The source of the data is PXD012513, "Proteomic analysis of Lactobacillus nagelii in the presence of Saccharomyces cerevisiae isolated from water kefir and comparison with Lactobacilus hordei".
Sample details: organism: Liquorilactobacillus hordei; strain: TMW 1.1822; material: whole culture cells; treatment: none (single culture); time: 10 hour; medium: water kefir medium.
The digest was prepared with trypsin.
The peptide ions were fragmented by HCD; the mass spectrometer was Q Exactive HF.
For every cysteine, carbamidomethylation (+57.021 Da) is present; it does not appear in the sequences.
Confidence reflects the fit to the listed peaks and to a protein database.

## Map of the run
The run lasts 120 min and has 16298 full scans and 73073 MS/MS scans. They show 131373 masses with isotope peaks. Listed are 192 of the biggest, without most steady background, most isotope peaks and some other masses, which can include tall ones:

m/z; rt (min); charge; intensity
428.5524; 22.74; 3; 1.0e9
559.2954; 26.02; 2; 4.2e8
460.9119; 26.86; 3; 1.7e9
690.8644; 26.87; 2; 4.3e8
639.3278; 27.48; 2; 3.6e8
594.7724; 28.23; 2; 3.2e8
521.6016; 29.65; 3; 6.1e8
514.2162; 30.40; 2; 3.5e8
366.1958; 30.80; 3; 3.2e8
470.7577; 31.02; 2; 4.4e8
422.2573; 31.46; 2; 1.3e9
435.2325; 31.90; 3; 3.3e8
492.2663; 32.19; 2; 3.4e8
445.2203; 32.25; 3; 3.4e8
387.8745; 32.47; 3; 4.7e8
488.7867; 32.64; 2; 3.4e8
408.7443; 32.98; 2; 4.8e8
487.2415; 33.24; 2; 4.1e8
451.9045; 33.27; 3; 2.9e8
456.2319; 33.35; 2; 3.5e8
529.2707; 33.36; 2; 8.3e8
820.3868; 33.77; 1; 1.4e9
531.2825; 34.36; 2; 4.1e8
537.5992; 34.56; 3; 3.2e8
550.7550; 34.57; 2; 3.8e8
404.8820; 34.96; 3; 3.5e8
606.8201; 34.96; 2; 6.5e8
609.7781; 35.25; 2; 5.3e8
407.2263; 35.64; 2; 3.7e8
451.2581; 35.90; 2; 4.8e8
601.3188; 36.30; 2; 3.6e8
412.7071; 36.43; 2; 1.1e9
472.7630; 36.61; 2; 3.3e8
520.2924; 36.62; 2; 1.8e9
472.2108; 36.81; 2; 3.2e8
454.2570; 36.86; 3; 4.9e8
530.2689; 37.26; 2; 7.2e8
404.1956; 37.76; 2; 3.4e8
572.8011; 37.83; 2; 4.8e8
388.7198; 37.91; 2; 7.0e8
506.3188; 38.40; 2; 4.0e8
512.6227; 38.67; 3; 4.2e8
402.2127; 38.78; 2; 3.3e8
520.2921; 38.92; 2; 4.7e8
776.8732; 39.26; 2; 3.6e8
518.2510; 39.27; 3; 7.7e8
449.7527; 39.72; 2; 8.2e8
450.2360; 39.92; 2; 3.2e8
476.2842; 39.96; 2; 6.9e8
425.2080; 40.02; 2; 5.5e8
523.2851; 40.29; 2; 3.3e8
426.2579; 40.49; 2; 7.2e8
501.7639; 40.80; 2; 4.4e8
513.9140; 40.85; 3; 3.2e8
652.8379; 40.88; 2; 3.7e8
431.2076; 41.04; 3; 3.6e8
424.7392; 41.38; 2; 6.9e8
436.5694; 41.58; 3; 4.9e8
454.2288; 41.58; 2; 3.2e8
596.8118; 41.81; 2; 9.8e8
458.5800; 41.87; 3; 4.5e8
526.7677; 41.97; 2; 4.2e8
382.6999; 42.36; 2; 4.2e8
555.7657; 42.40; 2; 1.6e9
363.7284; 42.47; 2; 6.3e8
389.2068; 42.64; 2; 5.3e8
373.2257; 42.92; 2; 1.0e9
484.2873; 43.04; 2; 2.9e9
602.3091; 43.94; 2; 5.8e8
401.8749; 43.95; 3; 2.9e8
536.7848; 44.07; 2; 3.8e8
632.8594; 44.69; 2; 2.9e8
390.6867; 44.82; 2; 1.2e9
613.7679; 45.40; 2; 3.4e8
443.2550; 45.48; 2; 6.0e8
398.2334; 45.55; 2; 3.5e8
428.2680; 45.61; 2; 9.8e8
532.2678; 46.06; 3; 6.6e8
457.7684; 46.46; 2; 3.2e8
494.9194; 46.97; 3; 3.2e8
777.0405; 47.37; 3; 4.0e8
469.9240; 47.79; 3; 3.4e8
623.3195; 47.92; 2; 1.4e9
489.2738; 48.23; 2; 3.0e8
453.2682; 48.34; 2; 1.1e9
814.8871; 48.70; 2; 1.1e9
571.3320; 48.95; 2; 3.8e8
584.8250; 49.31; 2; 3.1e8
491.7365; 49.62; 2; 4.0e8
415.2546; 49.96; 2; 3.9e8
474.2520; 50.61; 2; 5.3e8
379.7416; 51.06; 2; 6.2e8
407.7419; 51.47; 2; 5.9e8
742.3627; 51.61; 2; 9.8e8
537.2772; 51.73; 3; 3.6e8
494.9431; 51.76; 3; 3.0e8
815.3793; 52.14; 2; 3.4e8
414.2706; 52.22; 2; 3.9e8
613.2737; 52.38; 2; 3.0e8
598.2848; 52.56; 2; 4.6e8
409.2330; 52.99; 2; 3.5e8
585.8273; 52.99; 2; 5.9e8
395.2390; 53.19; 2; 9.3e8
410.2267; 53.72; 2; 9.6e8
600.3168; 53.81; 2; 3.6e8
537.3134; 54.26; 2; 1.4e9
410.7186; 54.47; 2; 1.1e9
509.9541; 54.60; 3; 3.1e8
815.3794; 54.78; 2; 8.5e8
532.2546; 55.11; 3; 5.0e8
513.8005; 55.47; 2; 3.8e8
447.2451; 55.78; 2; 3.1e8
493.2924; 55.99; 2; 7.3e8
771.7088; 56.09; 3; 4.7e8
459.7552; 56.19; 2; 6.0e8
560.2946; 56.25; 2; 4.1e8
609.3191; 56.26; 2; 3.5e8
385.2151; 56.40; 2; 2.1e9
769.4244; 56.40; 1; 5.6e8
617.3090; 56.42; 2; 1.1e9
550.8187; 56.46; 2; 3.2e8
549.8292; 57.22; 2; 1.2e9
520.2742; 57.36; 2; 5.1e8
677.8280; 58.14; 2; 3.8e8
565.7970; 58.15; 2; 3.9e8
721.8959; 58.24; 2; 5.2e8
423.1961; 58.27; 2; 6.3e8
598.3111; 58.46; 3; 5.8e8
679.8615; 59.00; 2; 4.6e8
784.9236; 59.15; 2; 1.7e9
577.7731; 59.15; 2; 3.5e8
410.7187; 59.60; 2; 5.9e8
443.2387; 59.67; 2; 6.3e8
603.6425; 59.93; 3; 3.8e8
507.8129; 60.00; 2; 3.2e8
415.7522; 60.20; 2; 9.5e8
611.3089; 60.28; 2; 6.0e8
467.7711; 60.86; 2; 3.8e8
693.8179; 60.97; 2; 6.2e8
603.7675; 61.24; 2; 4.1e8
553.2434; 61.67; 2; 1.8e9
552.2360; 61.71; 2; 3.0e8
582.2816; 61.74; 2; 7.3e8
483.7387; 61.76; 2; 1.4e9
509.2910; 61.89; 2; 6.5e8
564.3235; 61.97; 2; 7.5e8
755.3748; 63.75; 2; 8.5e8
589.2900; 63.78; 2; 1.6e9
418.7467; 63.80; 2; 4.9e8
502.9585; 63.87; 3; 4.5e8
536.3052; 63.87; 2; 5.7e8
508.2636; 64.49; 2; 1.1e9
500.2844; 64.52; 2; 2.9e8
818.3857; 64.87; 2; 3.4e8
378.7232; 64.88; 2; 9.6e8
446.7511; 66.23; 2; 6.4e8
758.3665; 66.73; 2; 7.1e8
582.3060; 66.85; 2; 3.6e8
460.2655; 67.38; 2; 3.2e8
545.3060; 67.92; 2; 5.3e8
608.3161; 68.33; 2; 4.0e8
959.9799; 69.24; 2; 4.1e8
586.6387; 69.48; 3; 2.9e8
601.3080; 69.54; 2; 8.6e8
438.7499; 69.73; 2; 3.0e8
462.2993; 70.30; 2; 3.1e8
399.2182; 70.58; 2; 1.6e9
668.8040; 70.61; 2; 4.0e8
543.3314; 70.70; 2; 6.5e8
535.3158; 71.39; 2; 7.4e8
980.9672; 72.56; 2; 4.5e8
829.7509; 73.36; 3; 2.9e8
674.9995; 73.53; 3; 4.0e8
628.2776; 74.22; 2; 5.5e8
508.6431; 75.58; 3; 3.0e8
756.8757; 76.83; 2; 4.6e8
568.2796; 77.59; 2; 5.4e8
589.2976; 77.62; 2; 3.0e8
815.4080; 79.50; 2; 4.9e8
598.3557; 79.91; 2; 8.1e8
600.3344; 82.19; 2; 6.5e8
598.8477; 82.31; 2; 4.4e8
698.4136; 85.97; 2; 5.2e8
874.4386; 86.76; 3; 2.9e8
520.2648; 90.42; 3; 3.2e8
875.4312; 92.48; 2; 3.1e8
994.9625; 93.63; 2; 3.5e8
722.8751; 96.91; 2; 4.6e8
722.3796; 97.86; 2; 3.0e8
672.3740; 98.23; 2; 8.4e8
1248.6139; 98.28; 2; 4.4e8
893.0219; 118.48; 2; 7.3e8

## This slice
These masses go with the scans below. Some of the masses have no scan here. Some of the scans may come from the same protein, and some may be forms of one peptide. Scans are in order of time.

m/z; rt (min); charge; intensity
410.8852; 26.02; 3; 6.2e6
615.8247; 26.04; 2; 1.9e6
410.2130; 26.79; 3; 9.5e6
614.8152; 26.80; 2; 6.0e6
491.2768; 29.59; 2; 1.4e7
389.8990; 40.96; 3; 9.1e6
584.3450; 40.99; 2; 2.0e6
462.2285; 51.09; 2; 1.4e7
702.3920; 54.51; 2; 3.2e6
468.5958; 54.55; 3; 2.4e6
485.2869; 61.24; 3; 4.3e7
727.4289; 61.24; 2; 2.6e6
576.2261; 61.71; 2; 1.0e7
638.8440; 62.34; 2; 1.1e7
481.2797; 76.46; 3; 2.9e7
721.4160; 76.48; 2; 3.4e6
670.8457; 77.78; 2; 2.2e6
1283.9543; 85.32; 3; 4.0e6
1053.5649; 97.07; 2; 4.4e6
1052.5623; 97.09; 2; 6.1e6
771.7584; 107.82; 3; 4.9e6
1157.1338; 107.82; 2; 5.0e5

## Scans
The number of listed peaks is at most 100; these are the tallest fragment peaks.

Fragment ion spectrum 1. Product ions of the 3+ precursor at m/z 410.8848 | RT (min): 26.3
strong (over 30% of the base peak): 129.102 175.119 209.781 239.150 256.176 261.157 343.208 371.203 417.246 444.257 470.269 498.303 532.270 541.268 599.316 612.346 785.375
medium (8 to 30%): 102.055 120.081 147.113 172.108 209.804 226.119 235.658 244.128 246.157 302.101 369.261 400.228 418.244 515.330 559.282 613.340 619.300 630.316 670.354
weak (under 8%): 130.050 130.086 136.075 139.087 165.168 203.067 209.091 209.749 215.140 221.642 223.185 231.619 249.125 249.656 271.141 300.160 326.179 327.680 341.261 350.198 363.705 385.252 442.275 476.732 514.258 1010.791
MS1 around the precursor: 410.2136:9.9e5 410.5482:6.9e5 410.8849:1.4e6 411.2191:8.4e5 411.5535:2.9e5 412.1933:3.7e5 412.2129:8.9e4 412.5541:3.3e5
Top hit: VRDVEADTPAR as its M+2 isotope
Estimated probability: 99%
Matched peaks:
102.06,imm E
120.08,b(2)-NH3++
172.11,y(3)++
175.12,y(1)
239.15,b(2)-NH3
246.16,y(2)
256.18,b(2)
271.14,y(5)-H2O++
300.16,b(5)++
326.18,y(3)-NH3
343.21,y(3)
371.20,b(3)
442.28,a(4)
444.26,y(4)
470.27,b(4)
541.27,y(5)-H2O
559.28,y(5)
599.32,b(5)
630.32,y(6)
670.35,b(6)
785.38,b(7)

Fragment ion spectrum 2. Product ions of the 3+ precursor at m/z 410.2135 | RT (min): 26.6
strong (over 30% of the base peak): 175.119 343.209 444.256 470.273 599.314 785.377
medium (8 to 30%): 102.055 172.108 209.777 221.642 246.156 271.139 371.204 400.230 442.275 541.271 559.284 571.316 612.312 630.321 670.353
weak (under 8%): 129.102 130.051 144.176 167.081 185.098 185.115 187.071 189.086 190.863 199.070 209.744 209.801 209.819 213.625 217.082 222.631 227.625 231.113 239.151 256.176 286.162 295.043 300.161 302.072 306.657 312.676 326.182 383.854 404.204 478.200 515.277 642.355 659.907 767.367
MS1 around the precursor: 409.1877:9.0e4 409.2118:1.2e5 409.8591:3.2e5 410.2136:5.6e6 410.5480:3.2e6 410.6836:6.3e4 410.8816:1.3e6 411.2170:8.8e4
Top hit: VRDVEADTPAR
Estimated probability: 99%
Matched peaks:
102.06,imm E
172.11,y(3)++
175.12,y(1)
187.07,int AD
189.09,int DT-CO
199.07,int DT-H2O
213.63,y(4)-H2O++
217.08,int DT
222.63,y(4)++
239.15,b(2)-NH3
246.16,y(2)
256.18,b(2)
271.14,y(5)-H2O++
300.16,b(5)++
306.66,y(6)-H2O++
326.18,y(3)-NH3
343.21,y(3)
371.20,b(3)
442.28,a(4)
444.26,y(4)
470.27,b(4)
541.27,y(5)-H2O
559.28,y(5)
571.32,a(5)
599.31,b(5)
612.31,y(6)-H2O
630.32,y(6)
642.36,a(6)
670.35,b(6)
767.37,b(7)-H2O
785.38,b(7)

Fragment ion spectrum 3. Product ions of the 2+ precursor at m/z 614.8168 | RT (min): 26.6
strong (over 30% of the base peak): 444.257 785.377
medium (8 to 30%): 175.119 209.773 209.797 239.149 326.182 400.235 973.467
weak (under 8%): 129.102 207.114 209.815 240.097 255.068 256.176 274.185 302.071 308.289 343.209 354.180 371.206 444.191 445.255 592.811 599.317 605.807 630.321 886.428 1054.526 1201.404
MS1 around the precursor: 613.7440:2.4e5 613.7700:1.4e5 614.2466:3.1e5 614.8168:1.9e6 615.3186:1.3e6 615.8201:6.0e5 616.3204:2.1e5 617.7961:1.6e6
Same neutral mass as scan 2, at another charge and at about the same time. Recurring here: that scan's b(2), b(3), b(5), b(7), y(1), y(3), y(4) and y(6).
Top hit: VRDVEADTPAR
Estimated probability: 99%
Matched peaks:
175.12,y(1)
239.15,b(2)-NH3
256.18,b(2)
326.18,y(3)-NH3
343.21,y(3)
354.18,b(3)-NH3
371.21,b(3)
444.26,y(4)
599.32,b(5)
605.81,parent-H2O++
630.32,y(6)
785.38,b(7)
886.43,b(8)
973.47,y(9)
1054.53,b(10)

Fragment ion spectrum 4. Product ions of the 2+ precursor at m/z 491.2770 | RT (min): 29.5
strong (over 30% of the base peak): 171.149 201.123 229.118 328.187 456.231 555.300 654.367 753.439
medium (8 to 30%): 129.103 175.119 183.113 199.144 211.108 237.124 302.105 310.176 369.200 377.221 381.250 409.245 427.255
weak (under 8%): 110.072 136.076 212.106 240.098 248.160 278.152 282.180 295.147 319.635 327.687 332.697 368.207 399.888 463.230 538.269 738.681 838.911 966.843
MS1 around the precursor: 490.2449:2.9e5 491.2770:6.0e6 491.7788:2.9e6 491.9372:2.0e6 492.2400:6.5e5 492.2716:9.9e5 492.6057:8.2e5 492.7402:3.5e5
Top hit: EVVVVSGHR
Estimated probability: 99%
Matched peaks:
110.07,imm H
171.15,int VV-CO
175.12,y(1)
199.14,int VV
201.12,a(2)
211.11,b(2)-H2O
229.12,b(2)
278.15,y(5)++
310.18,b(3)-H2O
327.69,y(6)++
328.19,b(3)
369.20,y(3)
377.22,y(7)++
409.25,b(4)-H2O
427.26,b(4)
456.23,y(4)
538.27,y(5)-NH3
555.30,y(5)
654.37,y(6)
753.44,y(7)

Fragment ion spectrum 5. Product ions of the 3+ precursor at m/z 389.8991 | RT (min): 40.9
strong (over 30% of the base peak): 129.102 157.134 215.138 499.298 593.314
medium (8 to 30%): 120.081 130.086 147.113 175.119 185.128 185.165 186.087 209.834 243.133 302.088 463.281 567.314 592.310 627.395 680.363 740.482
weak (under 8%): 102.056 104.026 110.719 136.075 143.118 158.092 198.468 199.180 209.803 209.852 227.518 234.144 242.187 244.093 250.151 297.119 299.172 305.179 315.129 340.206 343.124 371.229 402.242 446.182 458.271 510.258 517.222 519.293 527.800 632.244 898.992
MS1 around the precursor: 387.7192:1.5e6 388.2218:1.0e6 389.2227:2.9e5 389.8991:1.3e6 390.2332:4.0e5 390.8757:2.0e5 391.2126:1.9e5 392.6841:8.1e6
Top hit: LENALKPINR
Estimated probability: 99%
Matched peaks:
102.06,imm E
158.09,y(1)-NH3
175.12,y(1)
215.14,a(2)
243.13,b(2)
250.15,y(4)++
297.12,int ENA-H2O
299.17,int NAL
315.13,int ENA
402.24,y(3)
463.28,y(8)++
499.30,y(4)
519.29,y(9)-NH3++
527.80,y(9)++
627.40,y(5)
740.48,y(6)

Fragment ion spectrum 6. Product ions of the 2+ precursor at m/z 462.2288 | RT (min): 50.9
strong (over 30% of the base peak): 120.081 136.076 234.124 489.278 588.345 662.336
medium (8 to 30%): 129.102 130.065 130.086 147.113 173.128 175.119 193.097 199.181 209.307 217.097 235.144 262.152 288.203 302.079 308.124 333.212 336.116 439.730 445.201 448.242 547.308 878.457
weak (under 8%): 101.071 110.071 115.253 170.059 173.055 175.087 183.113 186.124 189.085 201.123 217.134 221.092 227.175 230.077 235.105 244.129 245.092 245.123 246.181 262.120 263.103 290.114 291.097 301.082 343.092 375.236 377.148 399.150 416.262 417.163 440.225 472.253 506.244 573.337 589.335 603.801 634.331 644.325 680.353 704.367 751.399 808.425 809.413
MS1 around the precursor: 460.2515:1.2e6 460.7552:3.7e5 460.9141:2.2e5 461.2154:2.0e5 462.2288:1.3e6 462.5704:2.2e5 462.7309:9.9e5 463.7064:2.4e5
Top hit: NFDVDSVK
Estimated probability: 99%
Matched peaks:
120.08,imm F
129.10,y(1)-H2O
130.09,y(1)-NH3
147.11,y(1)
234.12,a(2)
245.09,b(2)-NH3
246.18,y(2)
262.12,b(2)
333.21,y(3)
377.15,b(3)
417.16,int DVDS
448.24,y(4)
547.31,y(5)
644.33,y(6)-H2O
662.34,y(6)
809.41,y(7)

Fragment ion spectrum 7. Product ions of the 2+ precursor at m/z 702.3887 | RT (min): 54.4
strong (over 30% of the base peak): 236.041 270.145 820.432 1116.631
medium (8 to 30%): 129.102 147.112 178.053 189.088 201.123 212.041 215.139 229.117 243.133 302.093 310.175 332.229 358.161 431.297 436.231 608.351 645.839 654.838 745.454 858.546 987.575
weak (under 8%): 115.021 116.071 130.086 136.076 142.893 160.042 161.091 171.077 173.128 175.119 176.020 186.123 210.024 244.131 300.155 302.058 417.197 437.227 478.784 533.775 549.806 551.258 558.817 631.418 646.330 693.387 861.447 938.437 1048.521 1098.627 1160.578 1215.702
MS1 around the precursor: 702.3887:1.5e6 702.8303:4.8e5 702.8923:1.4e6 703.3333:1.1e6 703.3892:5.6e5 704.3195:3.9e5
Top hit: STVEELNTVVGKK
Estimated probability: 99%
Matched peaks:
129.10,y(1)-H2O
130.09,y(1)-NH3
147.11,y(1)
161.09,a(2)
171.08,b(2)-H2O
189.09,b(2)
270.15,b(3)-H2O
332.23,y(3)
358.16,int VEE
417.20,b(4)
431.30,y(4)
549.81,y(10)-H2O++
558.82,y(10)++
608.35,y(11)++
631.42,y(6)
693.39,parent-H2O++
745.45,y(7)
858.55,y(8)
987.58,y(9)
1098.63,y(10)-H2O
1116.63,y(10)
1215.70,y(11)

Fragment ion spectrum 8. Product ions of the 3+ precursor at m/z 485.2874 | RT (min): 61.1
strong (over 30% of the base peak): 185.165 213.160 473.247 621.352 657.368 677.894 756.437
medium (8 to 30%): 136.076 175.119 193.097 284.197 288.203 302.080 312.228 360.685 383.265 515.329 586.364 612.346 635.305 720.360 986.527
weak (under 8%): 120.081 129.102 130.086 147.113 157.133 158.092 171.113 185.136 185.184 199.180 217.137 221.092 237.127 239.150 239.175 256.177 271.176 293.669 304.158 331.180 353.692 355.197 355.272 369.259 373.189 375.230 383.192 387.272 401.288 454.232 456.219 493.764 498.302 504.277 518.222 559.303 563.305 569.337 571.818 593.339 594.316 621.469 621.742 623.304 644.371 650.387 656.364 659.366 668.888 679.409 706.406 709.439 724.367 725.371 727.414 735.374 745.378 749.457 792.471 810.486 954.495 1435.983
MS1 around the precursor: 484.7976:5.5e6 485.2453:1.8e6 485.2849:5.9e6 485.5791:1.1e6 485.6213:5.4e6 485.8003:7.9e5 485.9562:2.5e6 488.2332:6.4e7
Top hit: VLVRPSGTENLLR
Estimated probability: 99%
Matched peaks:
158.09,y(1)-NH3
175.12,y(1)
185.17,a(2)
213.16,b(2)
256.18,int VR
271.18,y(2)-NH3
288.20,y(2)
312.23,b(3)
369.26,int LVR
401.29,y(3)
493.76,y(9)++
498.30,y(4)-NH3
515.33,y(4)
563.31,y(10)-NH3++
571.82,y(10)++
612.35,y(11)-H2O++
621.35,y(11)++
644.37,y(5)
668.89,y(12)-H2O++
677.89,y(12)++
709.44,b(7)
727.41,y(6)-H2O
792.47,b(8)-H2O
810.49,b(8)
986.53,y(9)
Probably mixed in: VIVALPNSR [z=2] - b(4) 383.27, y(4) 473.25, y(6) 657.37, y(7) 756.44

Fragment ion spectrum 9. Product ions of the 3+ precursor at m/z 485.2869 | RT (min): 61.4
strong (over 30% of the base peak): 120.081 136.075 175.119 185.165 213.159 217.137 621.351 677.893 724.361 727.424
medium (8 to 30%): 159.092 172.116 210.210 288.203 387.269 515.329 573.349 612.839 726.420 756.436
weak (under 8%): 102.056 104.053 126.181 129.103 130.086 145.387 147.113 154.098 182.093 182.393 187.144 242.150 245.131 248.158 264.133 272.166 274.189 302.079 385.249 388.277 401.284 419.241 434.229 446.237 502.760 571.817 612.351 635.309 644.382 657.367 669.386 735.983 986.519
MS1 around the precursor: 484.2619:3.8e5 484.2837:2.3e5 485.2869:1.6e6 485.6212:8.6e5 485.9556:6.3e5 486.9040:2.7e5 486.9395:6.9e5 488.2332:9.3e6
Same precursor as scan 8 and at about the same time. The peaks in common include scan 8's y(1), y(2), y(3), y(4), y(9), y(10)++, y(11)++ and y(12)++.
Top hit: VLVRPSGTENLLR
Estimated probability: 99%
Matched peaks:
102.06,imm E
175.12,y(1)
185.17,a(2)
213.16,b(2)
274.19,b(5)-H2O++
288.20,y(2)
401.28,y(3)
515.33,y(4)
571.82,y(10)++
612.35,y(11)-H2O++
612.84,y(11)-NH3++
621.35,y(11)++
669.39,y(12)-NH3++
677.89,y(12)++
727.42,parent++
986.52,y(9)

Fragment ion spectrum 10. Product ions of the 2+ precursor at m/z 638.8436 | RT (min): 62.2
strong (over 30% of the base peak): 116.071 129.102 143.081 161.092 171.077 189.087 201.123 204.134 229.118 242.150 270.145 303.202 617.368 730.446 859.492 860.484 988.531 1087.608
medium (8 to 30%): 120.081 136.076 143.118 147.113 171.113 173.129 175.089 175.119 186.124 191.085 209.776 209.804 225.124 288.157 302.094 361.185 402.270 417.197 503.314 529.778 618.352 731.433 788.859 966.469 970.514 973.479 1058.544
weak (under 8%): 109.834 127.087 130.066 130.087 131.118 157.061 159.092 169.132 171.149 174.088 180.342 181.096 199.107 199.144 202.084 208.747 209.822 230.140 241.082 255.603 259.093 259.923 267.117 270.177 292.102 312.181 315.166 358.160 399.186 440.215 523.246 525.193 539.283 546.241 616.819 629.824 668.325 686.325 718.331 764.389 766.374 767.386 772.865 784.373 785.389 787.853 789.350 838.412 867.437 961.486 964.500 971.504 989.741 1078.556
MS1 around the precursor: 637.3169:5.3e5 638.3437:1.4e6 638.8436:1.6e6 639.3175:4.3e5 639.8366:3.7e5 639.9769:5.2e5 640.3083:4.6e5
Top hit: STVEELNTVVGK as its M+1 isotope
Estimated probability: 99%
Matched peaks:
129.10,y(1)-H2O
130.09,y(1)-NH3
147.11,y(1)
161.09,a(2)
171.08,b(2)-H2O
171.15,int VV-CO
173.13,int TV-CO
186.12,y(2)-H2O
189.09,b(2)
199.14,int VV
201.12,int TV
204.13,y(2)
229.12,int VE
241.08,int EE-H2O
259.09,int EE
270.15,b(3)-H2O
288.16,b(3)
303.20,y(3)
315.17,int NTV
358.16,int VEE
399.19,b(4)-H2O
402.27,y(4)
417.20,b(4)
503.31,y(5)
546.24,b(5)
617.37,y(6)
629.82,parent-NH3++
730.45,y(7)
859.49,y(8)
970.51,y(9)-H2O
971.50,y(9)-NH3
973.48,b(9)
988.53,y(9)
1087.61,y(10)

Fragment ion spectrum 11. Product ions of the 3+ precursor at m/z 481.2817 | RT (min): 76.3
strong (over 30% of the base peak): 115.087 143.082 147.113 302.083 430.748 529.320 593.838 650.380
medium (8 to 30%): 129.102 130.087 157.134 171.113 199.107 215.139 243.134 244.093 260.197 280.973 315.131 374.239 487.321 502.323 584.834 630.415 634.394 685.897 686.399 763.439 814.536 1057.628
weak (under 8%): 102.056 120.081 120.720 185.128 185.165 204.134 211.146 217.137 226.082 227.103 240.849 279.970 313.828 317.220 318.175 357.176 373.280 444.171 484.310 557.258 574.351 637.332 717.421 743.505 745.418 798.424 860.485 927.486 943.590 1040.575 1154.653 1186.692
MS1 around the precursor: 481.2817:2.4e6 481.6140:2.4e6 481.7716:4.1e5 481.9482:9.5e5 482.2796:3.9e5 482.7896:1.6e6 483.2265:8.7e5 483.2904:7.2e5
Top hit: AALENEAIKEIIK
Estimated probability: 99%
Matched peaks:
102.06,imm E
115.09,a(2)
129.10,y(1)-H2O
130.09,y(1)-NH3
143.08,b(2)
147.11,y(1)
157.13,int AL-CO
185.13,int AL
215.14,int LE-CO
226.08,int EN-H2O
243.13,int LE
244.09,int EN
260.20,y(2)
315.13,int NEA
357.18,int LEN
373.28,y(3)
444.17,int ENEA
484.31,y(4)-H2O
502.32,y(4)
529.32,y(9)++
584.83,y(10)-H2O++
593.84,y(10)++
630.42,y(5)
650.38,y(11)++
685.90,y(12)++
686.40,y(12)++ isotope
743.51,y(6)
814.54,y(7)
943.59,y(8)
1057.63,y(9)

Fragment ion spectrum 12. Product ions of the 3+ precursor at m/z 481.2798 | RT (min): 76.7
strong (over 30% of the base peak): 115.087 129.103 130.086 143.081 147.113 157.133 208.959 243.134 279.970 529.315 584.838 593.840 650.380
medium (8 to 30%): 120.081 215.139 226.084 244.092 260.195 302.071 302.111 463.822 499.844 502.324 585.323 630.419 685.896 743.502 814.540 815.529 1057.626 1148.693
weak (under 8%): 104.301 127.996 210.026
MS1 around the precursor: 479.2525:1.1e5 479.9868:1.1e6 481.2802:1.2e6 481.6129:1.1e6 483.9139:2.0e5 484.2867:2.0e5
Same precursor as scan 11 and at about the same time. The peaks in common include that scan's y(5), y(6), y(7), y(9), y(9)++, y(10)++, y(11)++ and y(12)++.
Top hit: AALENEAIKEIIK
Estimated probability: 99%
Matched peaks:
115.09,a(2)
129.10,y(1)-H2O
130.09,y(1)-NH3
143.08,b(2)
147.11,y(1)
215.14,int LE-CO
226.08,int EN-H2O
243.13,int LE
244.09,int EN
260.20,y(2)
502.32,y(4)
529.32,y(9)++
584.84,y(10)-H2O++
585.32,y(10)-NH3++
593.84,y(10)++
630.42,y(5)
650.38,y(11)++
685.90,y(12)++
743.50,y(6)
814.54,y(7)
1057.63,y(9)

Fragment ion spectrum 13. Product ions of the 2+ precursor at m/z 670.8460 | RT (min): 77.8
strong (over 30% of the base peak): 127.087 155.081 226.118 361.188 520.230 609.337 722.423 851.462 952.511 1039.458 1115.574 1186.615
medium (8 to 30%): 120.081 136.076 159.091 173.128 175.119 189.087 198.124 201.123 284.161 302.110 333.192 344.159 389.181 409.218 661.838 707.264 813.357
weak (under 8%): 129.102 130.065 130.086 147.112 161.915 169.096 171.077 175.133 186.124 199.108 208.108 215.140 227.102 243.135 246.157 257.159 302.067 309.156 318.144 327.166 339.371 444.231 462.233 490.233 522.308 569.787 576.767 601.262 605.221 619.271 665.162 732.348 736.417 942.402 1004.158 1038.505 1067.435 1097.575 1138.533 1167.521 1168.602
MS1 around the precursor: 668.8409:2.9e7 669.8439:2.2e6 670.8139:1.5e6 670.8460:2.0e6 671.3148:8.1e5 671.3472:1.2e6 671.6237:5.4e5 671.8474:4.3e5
Top hit: GPAYTELSLYAR
Estimated probability: 99%
Matched peaks:
127.09,a(2)
136.08,imm Y
155.08,b(2)
169.10,int PA
173.13,int LS-CO
175.12,y(1)
198.12,a(3)
201.12,int LS
208.11,b(3)-H2O
215.14,int EL-CO
226.12,b(3)
243.14,int EL
246.16,y(2)
361.19,a(4)
389.18,b(4)
409.22,y(3)
490.23,b(5)
522.31,y(4)
601.26,b(6)-H2O
609.34,y(5)
619.27,b(6)
661.84,parent-H2O++
722.42,y(6)
732.35,b(7)
851.46,y(7)
952.51,y(8)
1097.58,y(9)-H2O
1115.57,y(9)
1168.60,y(10)-H2O
1186.62,y(10)
Probably mixed in: STIPEGMYEWK [z=2] - y(1) 147.11, b(2) 189.09, y(2) 333.19, y(3) 462.23, y(6) 813.36, y(7) 942.40, y(8) 1039.46

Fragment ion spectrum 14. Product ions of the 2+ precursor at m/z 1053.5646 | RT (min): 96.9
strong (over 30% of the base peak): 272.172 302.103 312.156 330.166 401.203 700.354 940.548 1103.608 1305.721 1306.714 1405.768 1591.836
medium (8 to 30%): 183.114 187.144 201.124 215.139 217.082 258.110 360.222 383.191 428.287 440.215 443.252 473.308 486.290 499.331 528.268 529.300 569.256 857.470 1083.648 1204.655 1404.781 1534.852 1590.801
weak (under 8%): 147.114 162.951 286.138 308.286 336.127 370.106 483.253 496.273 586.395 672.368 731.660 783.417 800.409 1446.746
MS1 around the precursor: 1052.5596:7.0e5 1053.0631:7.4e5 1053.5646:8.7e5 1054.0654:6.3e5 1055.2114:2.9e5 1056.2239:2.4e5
Top hit: LSELAGEVTTYPQELINVK as its M+2 isotope
Estimated probability: 99%
Matched peaks:
147.11,y(1)
183.11,b(2)-H2O
201.12,b(2)
217.08,int SE
258.11,int QE
312.16,b(3)-H2O
330.17,b(3)
360.22,y(3)
401.20,int SELA
443.25,b(4)
473.31,y(4)
496.27,b(5)-H2O
586.40,y(5)
700.35,b(7)
940.55,y(8)
1103.61,y(9)
1204.66,y(10)
1305.72,y(11)
1306.71,y(11) isotope
1404.78,y(12)

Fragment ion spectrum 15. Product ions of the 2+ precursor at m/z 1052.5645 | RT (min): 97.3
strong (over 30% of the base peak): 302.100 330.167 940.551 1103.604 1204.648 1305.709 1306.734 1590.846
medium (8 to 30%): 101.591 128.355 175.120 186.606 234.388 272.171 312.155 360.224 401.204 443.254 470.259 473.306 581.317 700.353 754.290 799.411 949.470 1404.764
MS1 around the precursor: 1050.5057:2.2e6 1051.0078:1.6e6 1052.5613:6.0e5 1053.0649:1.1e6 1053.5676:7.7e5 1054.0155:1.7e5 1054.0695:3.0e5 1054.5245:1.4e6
Top hit: LSELAGEVTTYPQELINVK
Estimated probability: 99%
Matched peaks:
312.16,b(3)-H2O
330.17,b(3)
360.22,y(3)
401.20,int SELA
443.25,b(4)
470.26,int ELIN
473.31,y(4)
700.35,b(7)
799.41,b(8)
940.55,y(8)
1103.60,y(9)
1204.65,y(10)
1305.71,y(11)
1404.76,y(12)
1590.85,y(14)

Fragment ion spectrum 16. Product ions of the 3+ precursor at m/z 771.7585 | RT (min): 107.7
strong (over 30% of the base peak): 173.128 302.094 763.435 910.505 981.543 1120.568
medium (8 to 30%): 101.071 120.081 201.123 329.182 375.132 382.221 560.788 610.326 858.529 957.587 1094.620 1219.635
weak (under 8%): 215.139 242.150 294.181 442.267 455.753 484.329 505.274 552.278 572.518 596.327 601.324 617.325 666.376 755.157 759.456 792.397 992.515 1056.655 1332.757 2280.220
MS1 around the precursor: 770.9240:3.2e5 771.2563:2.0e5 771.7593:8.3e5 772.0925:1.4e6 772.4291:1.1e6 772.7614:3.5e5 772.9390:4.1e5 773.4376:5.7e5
Top hit: SLQLINHGEQVLAFPGTTLFK
Estimated probability: 99%
Matched peaks:
101.07,imm Q
120.08,imm F
173.13,a(2)
201.12,b(2)
215.14,int TL
242.15,int LQ
294.18,y(2)
329.18,b(3)
382.22,y(7)++
442.27,b(4)
455.75,y(8)++
552.28,b(10)-NH3++
560.79,b(10)++
601.32,b(11)-H2O++
610.33,b(11)++
617.33,int PGTTLF
666.38,y(6)
763.44,y(7)
910.51,y(8)
981.54,y(9)
992.52,b(9)
1094.62,y(10)
1120.57,b(10)
1219.64,b(11)

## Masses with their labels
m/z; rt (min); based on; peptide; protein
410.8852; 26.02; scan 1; VRDVEADTPAR as its M+2 isotope; dld
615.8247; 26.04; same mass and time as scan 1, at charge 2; VRDVEADTPAR as its M+2 isotope; dld
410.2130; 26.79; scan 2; VRDVEADTPAR; dld
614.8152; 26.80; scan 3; VRDVEADTPAR; dld
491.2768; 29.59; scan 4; EVVVVSGHR; dld
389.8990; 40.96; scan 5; LENALKPINR; dld
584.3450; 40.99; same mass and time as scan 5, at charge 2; LENALKPINR; dld
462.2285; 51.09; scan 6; NFDVDSVK; dld
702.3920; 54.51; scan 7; STVEELNTVVGKK; dld
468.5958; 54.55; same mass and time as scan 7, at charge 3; STVEELNTVVGKK; dld
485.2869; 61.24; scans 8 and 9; VLVRPSGTENLLR; glmM
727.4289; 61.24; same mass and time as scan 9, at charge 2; VLVRPSGTENLLR; glmM
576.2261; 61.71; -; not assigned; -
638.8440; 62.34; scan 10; STVEELNTVVGK as its M+1 isotope; dld
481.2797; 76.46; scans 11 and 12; AALENEAIKEIIK; glmM
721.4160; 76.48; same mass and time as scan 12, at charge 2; AALENEAIKEIIK; glmM
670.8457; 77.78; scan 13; GPAYTELSLYAR; dld
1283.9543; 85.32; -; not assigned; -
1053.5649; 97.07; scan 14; LSELAGEVTTYPQELINVK as its M+2 isotope; glmM
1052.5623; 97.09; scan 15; LSELAGEVTTYPQELINVK; glmM
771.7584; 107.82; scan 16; SLQLINHGEQVLAFPGTTLFK; dld
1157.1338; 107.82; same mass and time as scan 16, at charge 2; SLQLINHGEQVLAFPGTTLFK; dld

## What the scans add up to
- Scans 1, 2, 3, 4, 5, 6, 7, 10, 13 and 16: 8 peptides of Quinone-dependent D-lactate dehydrogenase (dld, A0A3Q8CZ26, Liquorilactobacillus hordei). These scans cover residues 2-14, 85-93, 96-126, 157-168, 200-207 and 222-232 of its 560 residues.
- Scans 8, 9, 11, 12, 14 and 15: 3 peptides of Phosphoglucosamine mutase (glmM, A0A3Q8CT85, Liquorilactobacillus hordei). These scans cover residues 361-379, 385-397 and 409-421 of its 449 residues.